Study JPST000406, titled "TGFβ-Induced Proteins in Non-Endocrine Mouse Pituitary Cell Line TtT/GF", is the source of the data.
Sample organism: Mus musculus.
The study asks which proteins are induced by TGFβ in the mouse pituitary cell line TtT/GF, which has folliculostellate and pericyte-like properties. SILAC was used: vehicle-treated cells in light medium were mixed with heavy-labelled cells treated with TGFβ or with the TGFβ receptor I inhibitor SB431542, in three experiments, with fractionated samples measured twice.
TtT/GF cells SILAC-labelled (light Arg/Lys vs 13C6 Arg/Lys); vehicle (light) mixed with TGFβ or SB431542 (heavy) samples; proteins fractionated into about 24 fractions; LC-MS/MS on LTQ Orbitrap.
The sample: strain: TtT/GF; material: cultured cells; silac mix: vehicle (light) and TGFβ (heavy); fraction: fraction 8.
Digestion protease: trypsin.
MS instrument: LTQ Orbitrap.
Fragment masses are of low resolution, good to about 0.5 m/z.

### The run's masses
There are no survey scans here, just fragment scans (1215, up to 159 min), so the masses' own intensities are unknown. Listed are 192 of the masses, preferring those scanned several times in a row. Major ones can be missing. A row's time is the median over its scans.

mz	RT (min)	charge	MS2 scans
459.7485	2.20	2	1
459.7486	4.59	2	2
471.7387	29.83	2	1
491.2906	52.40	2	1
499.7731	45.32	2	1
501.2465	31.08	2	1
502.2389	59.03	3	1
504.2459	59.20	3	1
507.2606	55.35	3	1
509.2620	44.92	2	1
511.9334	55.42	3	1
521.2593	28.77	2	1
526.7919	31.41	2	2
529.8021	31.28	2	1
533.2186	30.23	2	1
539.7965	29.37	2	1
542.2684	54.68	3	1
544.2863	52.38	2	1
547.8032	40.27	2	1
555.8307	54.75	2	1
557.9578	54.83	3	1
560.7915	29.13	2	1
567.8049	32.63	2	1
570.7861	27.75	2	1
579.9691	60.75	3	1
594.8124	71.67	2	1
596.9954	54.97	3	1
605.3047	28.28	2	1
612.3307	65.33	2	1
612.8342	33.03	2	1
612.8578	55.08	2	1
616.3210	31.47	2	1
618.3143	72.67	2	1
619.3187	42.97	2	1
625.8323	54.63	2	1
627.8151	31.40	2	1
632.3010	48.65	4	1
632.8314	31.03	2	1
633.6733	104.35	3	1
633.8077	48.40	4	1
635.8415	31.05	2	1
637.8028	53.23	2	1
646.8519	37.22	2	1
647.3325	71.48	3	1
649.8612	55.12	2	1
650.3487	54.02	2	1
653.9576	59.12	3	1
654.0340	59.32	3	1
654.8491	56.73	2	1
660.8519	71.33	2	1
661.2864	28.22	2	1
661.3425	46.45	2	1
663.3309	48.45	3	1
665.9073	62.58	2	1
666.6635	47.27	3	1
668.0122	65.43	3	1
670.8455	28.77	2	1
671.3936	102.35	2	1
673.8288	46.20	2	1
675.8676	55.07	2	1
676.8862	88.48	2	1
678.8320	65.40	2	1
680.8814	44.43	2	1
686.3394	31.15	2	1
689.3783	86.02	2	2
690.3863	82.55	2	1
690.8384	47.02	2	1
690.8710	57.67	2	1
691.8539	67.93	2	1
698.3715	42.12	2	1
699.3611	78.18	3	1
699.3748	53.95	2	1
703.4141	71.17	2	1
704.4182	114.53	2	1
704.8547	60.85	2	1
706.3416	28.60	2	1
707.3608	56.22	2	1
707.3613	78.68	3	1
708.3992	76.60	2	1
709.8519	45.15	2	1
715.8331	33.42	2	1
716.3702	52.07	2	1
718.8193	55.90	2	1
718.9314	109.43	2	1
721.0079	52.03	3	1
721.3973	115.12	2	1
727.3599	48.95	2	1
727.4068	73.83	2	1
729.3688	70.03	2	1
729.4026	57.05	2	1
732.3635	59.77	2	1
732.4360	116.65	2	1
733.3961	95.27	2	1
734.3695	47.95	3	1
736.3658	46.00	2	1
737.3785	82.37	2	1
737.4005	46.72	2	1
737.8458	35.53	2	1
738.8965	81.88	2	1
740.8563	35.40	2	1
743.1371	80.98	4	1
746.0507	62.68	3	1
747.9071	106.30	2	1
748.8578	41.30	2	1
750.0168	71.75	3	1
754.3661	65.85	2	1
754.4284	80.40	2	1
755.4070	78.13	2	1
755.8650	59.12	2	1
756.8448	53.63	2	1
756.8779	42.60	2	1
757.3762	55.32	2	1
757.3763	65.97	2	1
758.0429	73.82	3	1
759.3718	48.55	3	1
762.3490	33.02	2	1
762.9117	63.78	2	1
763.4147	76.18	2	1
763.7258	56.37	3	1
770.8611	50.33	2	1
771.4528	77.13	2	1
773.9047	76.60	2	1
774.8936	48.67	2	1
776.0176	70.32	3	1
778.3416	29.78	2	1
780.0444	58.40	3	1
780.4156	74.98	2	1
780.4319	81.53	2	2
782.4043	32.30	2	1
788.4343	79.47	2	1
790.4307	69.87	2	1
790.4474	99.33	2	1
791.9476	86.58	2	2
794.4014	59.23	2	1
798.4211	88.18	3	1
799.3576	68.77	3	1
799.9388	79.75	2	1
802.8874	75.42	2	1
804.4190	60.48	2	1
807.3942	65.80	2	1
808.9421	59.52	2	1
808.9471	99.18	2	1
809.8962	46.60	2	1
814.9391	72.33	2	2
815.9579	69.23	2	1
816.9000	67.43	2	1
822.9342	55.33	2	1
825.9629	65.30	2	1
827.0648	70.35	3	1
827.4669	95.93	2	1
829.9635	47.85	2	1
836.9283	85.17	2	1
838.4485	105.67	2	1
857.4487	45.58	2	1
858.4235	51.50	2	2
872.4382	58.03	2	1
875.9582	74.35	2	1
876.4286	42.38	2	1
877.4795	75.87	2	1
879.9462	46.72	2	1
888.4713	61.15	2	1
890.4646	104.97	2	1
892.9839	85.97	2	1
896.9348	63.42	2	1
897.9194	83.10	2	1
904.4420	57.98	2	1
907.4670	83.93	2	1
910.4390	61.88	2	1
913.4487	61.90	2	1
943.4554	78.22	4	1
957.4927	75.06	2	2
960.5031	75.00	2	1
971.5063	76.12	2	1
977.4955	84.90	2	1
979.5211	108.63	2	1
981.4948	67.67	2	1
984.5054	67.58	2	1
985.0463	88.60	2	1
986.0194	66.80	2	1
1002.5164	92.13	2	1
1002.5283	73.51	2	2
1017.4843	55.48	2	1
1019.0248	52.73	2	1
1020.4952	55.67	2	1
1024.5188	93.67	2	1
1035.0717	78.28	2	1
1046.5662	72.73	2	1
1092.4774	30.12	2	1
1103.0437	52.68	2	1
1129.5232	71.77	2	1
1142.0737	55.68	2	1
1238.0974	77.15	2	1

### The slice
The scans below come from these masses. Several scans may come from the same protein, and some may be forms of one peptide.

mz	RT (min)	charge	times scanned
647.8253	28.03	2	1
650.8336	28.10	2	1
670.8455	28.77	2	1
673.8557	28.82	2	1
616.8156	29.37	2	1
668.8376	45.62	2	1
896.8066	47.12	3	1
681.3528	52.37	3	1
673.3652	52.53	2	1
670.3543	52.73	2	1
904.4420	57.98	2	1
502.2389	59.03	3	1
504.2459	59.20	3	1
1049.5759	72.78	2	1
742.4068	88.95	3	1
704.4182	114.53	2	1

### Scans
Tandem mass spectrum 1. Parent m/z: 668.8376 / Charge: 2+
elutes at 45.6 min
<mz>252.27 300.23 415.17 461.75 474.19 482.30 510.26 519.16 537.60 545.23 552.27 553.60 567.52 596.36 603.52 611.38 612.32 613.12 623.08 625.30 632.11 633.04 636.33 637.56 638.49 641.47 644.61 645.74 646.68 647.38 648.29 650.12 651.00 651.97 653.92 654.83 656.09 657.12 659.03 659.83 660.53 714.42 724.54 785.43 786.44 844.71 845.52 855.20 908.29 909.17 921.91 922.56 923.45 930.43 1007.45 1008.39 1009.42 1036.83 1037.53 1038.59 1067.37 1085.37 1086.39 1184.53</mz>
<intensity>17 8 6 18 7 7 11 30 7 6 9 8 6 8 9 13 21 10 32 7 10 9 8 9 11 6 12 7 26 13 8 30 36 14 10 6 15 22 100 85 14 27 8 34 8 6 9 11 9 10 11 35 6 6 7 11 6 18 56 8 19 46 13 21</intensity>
Ion assignments: 252.27 is y2; 482.30 is y4; 714.42 is y6; 785.43 is y7; 922.56 is y8; 461.75 is y8 2+; 1037.53 is y9; 519.16 is y9 2+; 612.32 is y10 2+; 300.23 is b2; 415.17 is b3; 552.27 is b4; 1085.37 is b9; 1184.53 is b10; 596.36 is y5-NH3; 786.44 is y7 isotope; 923.45 is y8 isotope; 1038.59 is y9 isotope; 1086.39 is b9 isotope
What it could be:
#1 LWDHATMTEVK[Label:13C(6)]: 0.99
Protein: Serine-threonine kinase receptor-associated protein (Strap, Q9Z1Z2)

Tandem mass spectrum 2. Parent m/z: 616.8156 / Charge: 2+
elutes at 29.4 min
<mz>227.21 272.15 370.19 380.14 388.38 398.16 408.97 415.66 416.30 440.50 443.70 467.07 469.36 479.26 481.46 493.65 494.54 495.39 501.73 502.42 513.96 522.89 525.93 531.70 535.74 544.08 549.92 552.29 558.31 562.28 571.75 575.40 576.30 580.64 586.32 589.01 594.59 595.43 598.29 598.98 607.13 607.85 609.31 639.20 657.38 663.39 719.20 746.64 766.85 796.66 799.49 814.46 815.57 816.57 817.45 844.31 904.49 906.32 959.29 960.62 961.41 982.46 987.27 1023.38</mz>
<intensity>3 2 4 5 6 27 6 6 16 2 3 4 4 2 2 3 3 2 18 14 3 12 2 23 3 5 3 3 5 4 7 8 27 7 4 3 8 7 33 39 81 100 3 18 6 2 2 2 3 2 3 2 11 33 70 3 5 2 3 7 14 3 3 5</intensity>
Ion assignments: 479.26 is y5; 576.30 is y6; 663.39 is y7; 817.45 is y9; 904.49 is y10; 961.41 is y11; 531.70 is y12 2+; 272.15 is b3; 416.30 is b5; 657.38 is b8; 558.31 is y6-H2O; 799.49 is y9-H2O; 522.89 is y12-H2O 2+; 398.16 is b5-H2O; 552.29 is b7-H2O; 639.20 is b8-H2O; 607.85 is precursor-H2O 2+
What it could be:
#1 GLTGSPGSPGPDGK[Label:13C(6)]: 0.99
Protein: Collagen alpha-1(I) chain (Col1a1, P11087)

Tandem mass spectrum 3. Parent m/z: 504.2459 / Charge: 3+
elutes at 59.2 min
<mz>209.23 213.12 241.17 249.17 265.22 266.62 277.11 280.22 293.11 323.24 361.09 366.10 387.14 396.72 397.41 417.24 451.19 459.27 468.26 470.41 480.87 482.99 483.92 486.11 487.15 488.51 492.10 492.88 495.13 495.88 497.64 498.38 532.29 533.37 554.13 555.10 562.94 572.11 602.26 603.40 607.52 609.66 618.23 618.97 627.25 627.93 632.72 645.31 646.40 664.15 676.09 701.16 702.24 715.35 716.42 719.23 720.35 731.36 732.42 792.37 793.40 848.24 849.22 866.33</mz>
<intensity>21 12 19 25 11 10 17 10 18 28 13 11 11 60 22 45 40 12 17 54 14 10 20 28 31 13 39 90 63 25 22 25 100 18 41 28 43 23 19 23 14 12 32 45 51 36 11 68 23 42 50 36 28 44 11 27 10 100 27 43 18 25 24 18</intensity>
Ion assignments: 280.22 is y2; 417.24 is y3; 209.23 is y3 2+; 532.29 is y4; 645.31 is y5; 792.37 is y6; 396.72 is y6 2+; 470.41 is y7 2+; 562.94 is y9 2+; 627.25 is y10 2+; 676.09 is y11 2+; 451.19 is y11 3+; 387.14 is b3; 572.11 is b5; 719.23 is b6; 866.33 is b7; 498.38 is precursor-H2O 3+; 533.37 is y4 isotope; 646.40 is y5 isotope; 720.35 is b6 isotope; 793.40 is y6 isotope
What it could be:
#1 C[Carbamidomethyl]PENAFFLDHVR[Label:13C(6)]: 0.99
Protein: Unconventional myosin-Ic (Myo1c, Q9WTI7)

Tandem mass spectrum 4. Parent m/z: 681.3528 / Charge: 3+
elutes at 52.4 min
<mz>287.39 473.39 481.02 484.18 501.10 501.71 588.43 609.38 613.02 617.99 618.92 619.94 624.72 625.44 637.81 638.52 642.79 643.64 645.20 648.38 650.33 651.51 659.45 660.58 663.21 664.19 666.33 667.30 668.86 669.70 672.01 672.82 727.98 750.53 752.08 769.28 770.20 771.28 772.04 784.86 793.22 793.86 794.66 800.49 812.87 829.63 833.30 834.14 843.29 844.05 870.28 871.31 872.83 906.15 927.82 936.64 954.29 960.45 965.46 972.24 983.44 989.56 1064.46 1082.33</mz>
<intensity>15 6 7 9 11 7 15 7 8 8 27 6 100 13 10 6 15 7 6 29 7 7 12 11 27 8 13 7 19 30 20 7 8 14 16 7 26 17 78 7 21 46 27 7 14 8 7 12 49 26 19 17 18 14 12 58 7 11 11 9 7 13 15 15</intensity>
Ion assignments: 287.39 is y2; 473.39 is y4; 588.43 is y5; 800.49 is y7; 960.45 is y8; 481.02 is y8 2+; 624.72 is y11 2+; 750.53 is y13 2+; 793.86 is y14 2+; 843.29 is y15 2+; 936.64 is y16 2+; 972.24 is y17 2+; 983.44 is b9; 727.98 is b13 2+; 613.02 is b11-H2O 2+
What it could be:
#1 VAWVSHDSTVC[Carbamidomethyl]LVDADK[Label:13C(6)]K[Label:13C(6)]: 0.99
Protein: Actin-related protein 2/3 complex subunit 1B (Arpc1b, Q9WV32)

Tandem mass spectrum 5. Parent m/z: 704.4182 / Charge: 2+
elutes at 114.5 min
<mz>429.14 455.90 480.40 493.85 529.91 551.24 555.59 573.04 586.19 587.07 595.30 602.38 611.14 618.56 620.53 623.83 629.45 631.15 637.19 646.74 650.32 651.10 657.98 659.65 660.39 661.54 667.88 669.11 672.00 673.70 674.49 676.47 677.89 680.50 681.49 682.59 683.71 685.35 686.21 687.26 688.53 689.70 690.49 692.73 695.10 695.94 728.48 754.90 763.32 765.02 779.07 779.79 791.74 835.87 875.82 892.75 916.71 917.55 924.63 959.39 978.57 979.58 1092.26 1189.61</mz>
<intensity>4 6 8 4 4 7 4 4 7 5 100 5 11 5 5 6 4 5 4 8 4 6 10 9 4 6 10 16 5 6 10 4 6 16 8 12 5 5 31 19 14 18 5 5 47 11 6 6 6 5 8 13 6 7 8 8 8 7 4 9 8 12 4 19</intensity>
Ion assignments: 480.40 is y4; 680.50 is y6; 779.79 is y7; 892.75 is y8; 979.58 is y9; 1189.61 is y11; 595.30 is y11 2+; 429.14 is b4; 629.45 is b6; 728.48 is b7; 695.10 is precursor-H2O 2+; 681.49 is y6 isotope
What it could be:
#1 MSPLSIVTVLVDK[Label:13C(6)]: 0.98
Protein: Acyl-coenzyme A thioesterase 9, mitochondrial (Acot9, Q9R0X4)

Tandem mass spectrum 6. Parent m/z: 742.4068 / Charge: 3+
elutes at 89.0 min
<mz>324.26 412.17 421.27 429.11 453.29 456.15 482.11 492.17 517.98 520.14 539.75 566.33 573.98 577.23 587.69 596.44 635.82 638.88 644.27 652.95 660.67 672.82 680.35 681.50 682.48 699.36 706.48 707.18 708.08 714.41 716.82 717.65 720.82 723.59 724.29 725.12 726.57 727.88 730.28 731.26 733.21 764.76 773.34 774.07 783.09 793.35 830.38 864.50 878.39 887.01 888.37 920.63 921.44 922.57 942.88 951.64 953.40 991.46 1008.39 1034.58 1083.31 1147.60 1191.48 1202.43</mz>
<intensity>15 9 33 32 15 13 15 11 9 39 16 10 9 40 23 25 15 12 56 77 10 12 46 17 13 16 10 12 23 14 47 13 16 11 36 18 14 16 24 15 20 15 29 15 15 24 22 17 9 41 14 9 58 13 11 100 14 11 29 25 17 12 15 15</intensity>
Ion assignments: 324.26 is y3; 453.29 is y4; 566.33 is y5; 680.35 is y6; 793.35 is y7; 864.50 is y8; 921.44 is y9; 1034.58 is y10; 517.98 is y10 2+; 1147.60 is y11; 539.75 is b10 2+; 596.44 is b11 2+; 652.95 is b12 2+; 716.82 is b14 2+; 773.34 is b15 2+; 830.38 is b16 2+; 887.01 is b17 2+; 951.64 is b18 2+; 922.57 is y9 isotope
What it could be:
#1 GHLDNISNNLLIGAINIENGK[Label:13C(6)]: 0.99
Protein: Aconitate hydratase, mitochondrial (Aco2, Q99KI0)

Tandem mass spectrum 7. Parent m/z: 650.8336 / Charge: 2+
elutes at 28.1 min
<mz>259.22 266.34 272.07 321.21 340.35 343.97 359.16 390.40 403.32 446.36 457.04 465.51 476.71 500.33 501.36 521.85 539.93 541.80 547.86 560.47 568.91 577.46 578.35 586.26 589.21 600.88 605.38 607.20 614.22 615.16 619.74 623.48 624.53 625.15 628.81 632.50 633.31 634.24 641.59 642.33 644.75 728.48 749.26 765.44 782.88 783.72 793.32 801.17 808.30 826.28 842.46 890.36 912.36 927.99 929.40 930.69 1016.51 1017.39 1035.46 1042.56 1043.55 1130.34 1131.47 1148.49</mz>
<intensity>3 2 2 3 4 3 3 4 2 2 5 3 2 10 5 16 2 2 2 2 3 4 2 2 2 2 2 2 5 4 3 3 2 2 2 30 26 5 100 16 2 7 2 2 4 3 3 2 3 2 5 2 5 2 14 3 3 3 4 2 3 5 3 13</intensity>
Ion assignments: 266.34 is y2; 403.32 is y3; 500.33 is y4; 728.48 is y6; 842.46 is y7; 929.40 is y8; 521.85 is y9 2+; 259.22 is b2; 1035.46 is b9; 1148.49 is b10; 1017.39 is b9-H2O; 641.59 is precursor-H2O 2+
What it could be:
#1 EEISNNNPHLK[Label:13C(6)]: 0.99
Protein: GrpE protein homolog 1, mitochondrial (Grpel1, Q99LP6)

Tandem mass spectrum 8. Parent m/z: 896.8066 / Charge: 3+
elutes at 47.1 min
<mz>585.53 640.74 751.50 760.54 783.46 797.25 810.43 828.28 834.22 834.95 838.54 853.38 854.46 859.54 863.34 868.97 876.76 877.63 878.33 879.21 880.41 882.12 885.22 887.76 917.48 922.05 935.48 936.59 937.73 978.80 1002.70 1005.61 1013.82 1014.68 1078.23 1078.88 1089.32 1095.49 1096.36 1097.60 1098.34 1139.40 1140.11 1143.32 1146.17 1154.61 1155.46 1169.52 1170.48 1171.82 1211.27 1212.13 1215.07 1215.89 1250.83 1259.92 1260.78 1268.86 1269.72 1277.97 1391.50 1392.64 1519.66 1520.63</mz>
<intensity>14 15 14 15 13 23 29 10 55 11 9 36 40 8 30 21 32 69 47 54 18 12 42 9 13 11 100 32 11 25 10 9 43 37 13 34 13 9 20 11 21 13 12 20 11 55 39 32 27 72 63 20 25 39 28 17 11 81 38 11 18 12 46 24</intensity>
Ion assignments: 838.54 is y8; 935.48 is y9; 1169.52 is y11; 797.25 is y15 2+; 878.33 is y16 2+; 978.80 is y18 2+; 1013.82 is y19 2+; 1078.88 is y20 2+; 1143.32 is y21 2+; 1171.82 is y22 2+; 1215.07 is y23 2+; 1250.83 is y24 2+; 834.22 is y24 3+; 863.34 is y25 3+; 1096.36 is b11; 1391.50 is b14; 1519.66 is b15; 760.54 is b15 2+; 877.63 is b17 2+; 1098.34 is b22 2+; 1154.61 is b23 2+; 1211.27 is b24 2+; 1268.86 is b25 2+; 751.50 is y7 or b15-H2O 2+; 936.59 is y9 isotope; 1170.48 is y11 isotope; 1392.64 is b14 isotope; 1520.63 is b15 isotope
What it could be:
#1 TSASGEEANSR[Label:13C(6)]PVVQPHPSGSLIIDK[Label:13C(6)]: 0.99
Protein: PDZ and LIM domain protein 1 (Pdlim1, O70400)

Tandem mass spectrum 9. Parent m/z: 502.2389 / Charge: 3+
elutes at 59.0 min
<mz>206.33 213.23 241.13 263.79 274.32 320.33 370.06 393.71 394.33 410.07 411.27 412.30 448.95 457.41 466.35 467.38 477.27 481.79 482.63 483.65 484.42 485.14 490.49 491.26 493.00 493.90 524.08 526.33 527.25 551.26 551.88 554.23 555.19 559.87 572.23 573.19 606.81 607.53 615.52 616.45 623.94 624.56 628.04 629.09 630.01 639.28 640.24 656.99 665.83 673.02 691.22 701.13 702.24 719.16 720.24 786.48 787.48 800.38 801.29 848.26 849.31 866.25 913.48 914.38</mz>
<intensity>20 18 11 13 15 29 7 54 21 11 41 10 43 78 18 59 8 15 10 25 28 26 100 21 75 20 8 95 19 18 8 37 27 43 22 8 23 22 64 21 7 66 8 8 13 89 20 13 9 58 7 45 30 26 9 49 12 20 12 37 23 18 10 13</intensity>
Against scan 3, the neutral mass is about 6.02 Da lighter. Recurring here: that scan's b5. Moved by the same mass, divided by the ion's charge: scan 3's y2 to 274.32, y3 to 411.27, y3 2+ to 206.33, y4 to 526.33, y5 to 639.28.
Ion assignments: 274.32 is y2; 411.27 is y3; 206.33 is y3 2+; 526.33 is y4; 263.79 is y4 2+; 639.28 is y5; 320.33 is y5 2+; 786.48 is y6; 393.71 is y6 2+; 467.38 is y7 2+; 559.87 is y9 2+; 624.56 is y10 2+; 673.02 is y11 2+; 448.95 is y11 3+; 572.23 is b5; 490.49 is b8 2+; 665.83 is b11 2+; 554.23 is b5-H2O; 656.99 is b11-H2O 2+; 412.30 is y3 isotope; 527.25 is y4 isotope; 573.19 is b5 isotope; 640.24 is y5 isotope; 787.48 is y6 isotope
What it could be:
#1 C[Carbamidomethyl]PENAFFLDHVR: 0.99
Protein: Unconventional myosin-Ic (Myo1c, Q9WTI7)

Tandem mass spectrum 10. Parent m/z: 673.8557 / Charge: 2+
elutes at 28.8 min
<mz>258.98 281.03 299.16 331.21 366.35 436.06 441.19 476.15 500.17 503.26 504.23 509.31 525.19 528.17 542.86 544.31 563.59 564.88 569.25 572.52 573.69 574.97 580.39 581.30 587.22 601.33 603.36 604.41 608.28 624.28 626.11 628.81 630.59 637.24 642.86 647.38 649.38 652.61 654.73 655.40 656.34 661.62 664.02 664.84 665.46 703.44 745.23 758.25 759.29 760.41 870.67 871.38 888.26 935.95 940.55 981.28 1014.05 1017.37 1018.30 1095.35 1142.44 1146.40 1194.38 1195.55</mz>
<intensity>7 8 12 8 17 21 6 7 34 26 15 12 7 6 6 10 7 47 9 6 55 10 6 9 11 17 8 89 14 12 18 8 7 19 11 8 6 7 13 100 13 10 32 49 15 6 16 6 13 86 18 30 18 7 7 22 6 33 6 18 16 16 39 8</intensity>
Ion assignments: 503.26 is y4; 604.41 is y5; 703.44 is y6; 760.41 is y7; 888.26 is y8; 1017.37 is y9; 509.31 is y9 2+; 1146.40 is y10; 573.69 is y10 2+; 981.28 is b9; 1095.35 is b10; 1194.38 is b11; 441.19 is b4-H2O; 569.25 is b5-H2O; 626.11 is b6-H2O; 587.22 is b5 or y5-NH3; 664.84 is precursor-H2O 2+; 1018.30 is y9 isotope; 1195.55 is b11 isotope
What it could be:
#1 SLEEQGVTHNVK[Label:13C(6)]: 0.99
Protein: NEDD8 ultimate buster 1 (Nub1, P54729)

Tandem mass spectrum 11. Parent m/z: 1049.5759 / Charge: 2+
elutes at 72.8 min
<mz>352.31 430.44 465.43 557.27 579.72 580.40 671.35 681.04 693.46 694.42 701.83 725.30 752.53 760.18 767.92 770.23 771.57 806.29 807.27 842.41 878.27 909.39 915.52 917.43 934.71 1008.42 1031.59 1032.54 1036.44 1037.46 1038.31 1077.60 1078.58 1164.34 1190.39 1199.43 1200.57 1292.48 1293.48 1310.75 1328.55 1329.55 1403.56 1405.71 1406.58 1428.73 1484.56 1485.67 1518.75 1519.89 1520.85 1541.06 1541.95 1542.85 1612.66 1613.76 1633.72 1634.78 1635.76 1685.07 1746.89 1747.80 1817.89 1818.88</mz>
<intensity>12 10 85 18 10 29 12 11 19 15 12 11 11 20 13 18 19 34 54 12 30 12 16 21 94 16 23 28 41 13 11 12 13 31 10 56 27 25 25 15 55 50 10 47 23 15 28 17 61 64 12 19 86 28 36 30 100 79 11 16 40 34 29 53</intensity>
Ion assignments: 352.31 is y3; 465.43 is y4; 580.40 is y5; 693.46 is y6; 806.29 is y7; 1199.43 is y10; 1328.55 is y11; 1484.56 is y13; 1541.95 is y14; 771.57 is y14 2+; 1612.66 is y15; 807.27 is y15 2+; 842.41 is y16 2+; 878.27 is y17 2+; 557.27 is b6; 671.35 is b8; 770.23 is b9; 1036.44 is b11; 1164.34 is b12; 1292.48 is b13; 1405.71 is b14; 1518.75 is b15; 1633.72 is b16; 1746.89 is b17; 1817.89 is b18; 909.39 is b18 2+; 917.43 is y8-NH3; 752.53 is b9-H2O; 1008.42 is a11; 934.71 is y18 2+ or y8; 1037.46 is b11 isotope; 1200.57 is y10 isotope; 1329.55 is y11 isotope; 1406.58 is b14 isotope; 1485.67 is y13 isotope; 1519.89 is b15 isotope; 1542.85 is y14 isotope; 1613.76 is y15 isotope; 1634.78 is b16 isotope; 1747.80 is b17 isotope
What it could be:
#1 MVLAAAGGVEHQQLLDLAQK[Label:13C(6)]: 0.99
Protein: Cytochrome b-c1 complex subunit 1, mitochondrial (Uqcrc1, Q9CZ13)

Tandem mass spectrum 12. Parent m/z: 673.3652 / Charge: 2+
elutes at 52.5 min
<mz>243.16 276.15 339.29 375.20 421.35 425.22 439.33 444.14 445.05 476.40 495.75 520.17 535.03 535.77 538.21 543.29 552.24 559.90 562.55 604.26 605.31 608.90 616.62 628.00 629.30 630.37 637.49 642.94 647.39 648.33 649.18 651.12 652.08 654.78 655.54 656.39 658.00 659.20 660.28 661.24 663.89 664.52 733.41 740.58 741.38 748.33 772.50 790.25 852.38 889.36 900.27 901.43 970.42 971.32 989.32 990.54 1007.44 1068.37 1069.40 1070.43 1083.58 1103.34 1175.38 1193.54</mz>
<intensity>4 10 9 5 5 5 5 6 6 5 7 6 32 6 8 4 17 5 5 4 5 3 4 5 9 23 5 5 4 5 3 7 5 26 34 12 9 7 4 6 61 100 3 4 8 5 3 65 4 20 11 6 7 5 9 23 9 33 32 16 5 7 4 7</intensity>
Ion assignments: 339.29 is y2; 476.40 is y3; 605.31 is y4; 733.41 is y5; 790.25 is y6; 889.36 is y7; 990.54 is y8; 552.24 is y9 2+; 608.90 is y10 2+; 243.16 is b2; 741.38 is b7; 1007.44 is b9; 1193.54 is b10; 439.33 is b4-H2O; 538.21 is b5-H2O; 852.38 is b8-H2O; 989.32 is b9-H2O; 1175.38 is b10-H2O; 664.52 is precursor-H2O 2+
What it could be:
#1 ELLTVGQEHWK[Label:13C(6)]: 0.99
Protein: Sorting nexin-9 (Snx9, Q91VH2)

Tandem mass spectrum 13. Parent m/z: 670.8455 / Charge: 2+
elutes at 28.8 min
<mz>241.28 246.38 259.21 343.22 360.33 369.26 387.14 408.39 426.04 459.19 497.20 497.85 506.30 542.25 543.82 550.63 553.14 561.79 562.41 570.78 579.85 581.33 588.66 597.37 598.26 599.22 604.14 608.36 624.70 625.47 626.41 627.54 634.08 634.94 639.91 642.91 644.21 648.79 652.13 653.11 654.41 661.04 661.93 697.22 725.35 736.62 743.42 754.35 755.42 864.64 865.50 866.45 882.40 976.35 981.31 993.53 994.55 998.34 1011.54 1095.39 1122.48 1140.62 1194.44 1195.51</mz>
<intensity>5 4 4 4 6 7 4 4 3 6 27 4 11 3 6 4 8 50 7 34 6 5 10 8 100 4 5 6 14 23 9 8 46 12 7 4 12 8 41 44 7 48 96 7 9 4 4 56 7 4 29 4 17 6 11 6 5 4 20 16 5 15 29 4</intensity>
Against scan 10, this peptide measures about 6.02 Da lighter. Shared peaks include scan 10's b9, b10 and b11. Shifted by that mass: scan 10's y4 to 497.20, y5 to 598.26, y7 to 754.35, y8 to 882.40, y9 to 1011.54.
Ion assignments: 497.20 is y4; 598.26 is y5; 754.35 is y7; 882.40 is y8; 1011.54 is y9; 506.30 is y9 2+; 1140.62 is y10; 570.78 is y10 2+; 459.19 is b4; 644.21 is b6; 743.42 is b7; 981.31 is b9; 1095.39 is b10; 1194.44 is b11; 343.22 is y3-NH3; 581.33 is y5-NH3; 993.53 is y9-H2O; 1122.48 is y10-H2O; 561.79 is y10-H2O 2+; 725.35 is b7-H2O; 661.93 is precursor-H2O 2+; 599.22 is y5 isotope; 755.42 is y7 isotope; 1195.51 is b11 isotope
What it could be:
#1 SLEEQGVTHNVK: 0.99
Protein: NEDD8 ultimate buster 1 (Nub1, P54729)

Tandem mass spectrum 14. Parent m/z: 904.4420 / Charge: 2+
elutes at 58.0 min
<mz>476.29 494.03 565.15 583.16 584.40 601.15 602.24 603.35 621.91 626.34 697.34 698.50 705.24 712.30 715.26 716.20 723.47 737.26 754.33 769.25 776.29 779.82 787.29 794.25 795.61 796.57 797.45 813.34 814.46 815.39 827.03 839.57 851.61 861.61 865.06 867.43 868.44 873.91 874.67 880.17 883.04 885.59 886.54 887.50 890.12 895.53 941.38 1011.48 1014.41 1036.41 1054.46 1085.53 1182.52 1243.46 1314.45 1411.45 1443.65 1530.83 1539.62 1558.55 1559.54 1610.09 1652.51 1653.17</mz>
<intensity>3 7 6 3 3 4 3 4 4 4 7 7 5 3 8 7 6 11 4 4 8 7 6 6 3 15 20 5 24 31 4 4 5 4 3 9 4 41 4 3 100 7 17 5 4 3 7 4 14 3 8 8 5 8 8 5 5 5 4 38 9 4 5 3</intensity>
Ion assignments: no assignments
What it could be: unidentified

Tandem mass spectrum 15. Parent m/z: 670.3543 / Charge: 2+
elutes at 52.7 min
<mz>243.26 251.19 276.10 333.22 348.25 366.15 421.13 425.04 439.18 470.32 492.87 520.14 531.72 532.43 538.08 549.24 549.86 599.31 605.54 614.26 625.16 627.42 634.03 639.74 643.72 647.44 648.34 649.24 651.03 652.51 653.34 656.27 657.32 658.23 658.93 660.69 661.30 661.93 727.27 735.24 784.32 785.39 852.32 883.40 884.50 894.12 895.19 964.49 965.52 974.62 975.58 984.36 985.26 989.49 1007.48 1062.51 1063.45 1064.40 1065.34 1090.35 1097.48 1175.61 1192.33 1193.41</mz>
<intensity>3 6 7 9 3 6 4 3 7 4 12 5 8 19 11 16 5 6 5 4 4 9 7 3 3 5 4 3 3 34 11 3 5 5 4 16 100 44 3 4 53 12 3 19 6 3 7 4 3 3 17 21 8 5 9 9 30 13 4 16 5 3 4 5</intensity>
Against scan 12, the neutral mass is about 6.02 Da lighter. Shared peaks include scan 12's b9. Moved by the same mass: that scan's y2 to 333.22, y3 to 470.32, y4 to 599.31, y5 to 727.27, y6 to 784.32.
Ion assignments: 333.22 is y2; 470.32 is y3; 599.31 is y4; 727.27 is y5; 784.32 is y6; 883.40 is y7; 984.36 is y8; 492.87 is y8 2+; 1097.48 is y9; 549.24 is y9 2+; 1007.48 is b9; 439.18 is b4-H2O; 852.32 is b8-H2O; 989.49 is b9-H2O; 1175.61 is b10-H2O; 661.30 is precursor-H2O 2+; 785.39 is y6 isotope; 884.50 is y7 isotope; 985.26 is y8 isotope
What it could be:
#1 ELLTVGQEHWK: 0.99
Protein: Sorting nexin-9 (Snx9, Q91VH2)

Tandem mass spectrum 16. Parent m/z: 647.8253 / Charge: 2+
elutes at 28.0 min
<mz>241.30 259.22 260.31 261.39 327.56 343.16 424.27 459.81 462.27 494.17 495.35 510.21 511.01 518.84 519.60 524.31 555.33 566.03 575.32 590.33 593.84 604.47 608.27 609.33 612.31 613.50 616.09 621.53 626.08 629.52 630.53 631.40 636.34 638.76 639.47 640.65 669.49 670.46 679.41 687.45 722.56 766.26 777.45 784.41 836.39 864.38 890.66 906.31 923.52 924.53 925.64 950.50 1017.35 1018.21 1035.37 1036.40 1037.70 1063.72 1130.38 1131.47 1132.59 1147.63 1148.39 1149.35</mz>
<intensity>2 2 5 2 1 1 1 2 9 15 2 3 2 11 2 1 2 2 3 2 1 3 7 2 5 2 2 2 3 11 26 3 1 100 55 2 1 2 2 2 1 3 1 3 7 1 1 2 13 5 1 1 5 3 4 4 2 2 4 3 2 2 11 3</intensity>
Relative to scan 7, this peptide measures about 6.02 Da lighter. Recurring here: scan 7's b9 and b10. Shifted by that mass, divided by the ion's charge: scan 7's y2 to 260.31, y4 to 494.17, y7 to 836.39, y8 to 923.52, y9 2+ to 518.84.
Ion assignments: 260.31 is y2; 494.17 is y4; 608.27 is y5; 836.39 is y7; 923.52 is y8; 462.27 is y8 2+; 518.84 is y9 2+; 687.45 is b6; 1035.37 is b9; 1148.39 is b10; 784.41 is b7-NH3; 1017.35 is b9-H2O; 1130.38 is b10-H2O; 638.76 is precursor-H2O 2+; 495.35 is y4 isotope; 609.33 is y5 isotope; 924.53 is y8 isotope; 1149.35 is b10 isotope
What it could be:
#1 EEISNNNPHLK: 0.99
Protein: GrpE protein homolog 1, mitochondrial (Grpel1, Q99LP6)

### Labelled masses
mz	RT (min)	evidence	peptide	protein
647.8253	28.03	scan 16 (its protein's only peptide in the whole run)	EEISNNNPHLK	Grpel1 (rests on one peptide)
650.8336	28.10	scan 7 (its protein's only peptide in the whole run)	EEISNNNPHLK[Label:13C(6)]	Grpel1 (rests on one peptide)
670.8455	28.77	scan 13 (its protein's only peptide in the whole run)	SLEEQGVTHNVK	Nub1 (rests on one peptide)
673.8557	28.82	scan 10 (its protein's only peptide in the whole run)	SLEEQGVTHNVK[Label:13C(6)]	Nub1 (rests on one peptide)
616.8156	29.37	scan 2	GLTGSPGSPGPDGK[Label:13C(6)]	Col1a1
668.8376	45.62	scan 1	LWDHATMTEVK[Label:13C(6)]	Strap
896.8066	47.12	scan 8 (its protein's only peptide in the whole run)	TSASGEEANSR[Label:13C(6)]PVVQPHPSGSLIIDK[Label:13C(6)]	Pdlim1 (rests on one peptide)
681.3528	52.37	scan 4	VAWVSHDSTVC[Carbamidomethyl]LVDADK[Label:13C(6)]K[Label:13C(6)]	Arpc1b
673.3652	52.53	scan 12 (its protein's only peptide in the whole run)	ELLTVGQEHWK[Label:13C(6)]	Snx9 (rests on one peptide)
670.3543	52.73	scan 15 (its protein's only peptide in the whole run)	ELLTVGQEHWK	Snx9 (rests on one peptide)
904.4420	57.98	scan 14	unassigned	-
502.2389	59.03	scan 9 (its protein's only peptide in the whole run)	C[Carbamidomethyl]PENAFFLDHVR	Myo1c (rests on one peptide)
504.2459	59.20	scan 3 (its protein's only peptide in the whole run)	C[Carbamidomethyl]PENAFFLDHVR[Label:13C(6)]	Myo1c (rests on one peptide)
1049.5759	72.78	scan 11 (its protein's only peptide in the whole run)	MVLAAAGGVEHQQLLDLAQK[Label:13C(6)]	Uqcrc1 (rests on one peptide)
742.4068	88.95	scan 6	GHLDNISNNLLIGAINIENGK[Label:13C(6)]	Aco2
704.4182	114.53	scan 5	MSPLSIVTVLVDK[Label:13C(6)]	Acot9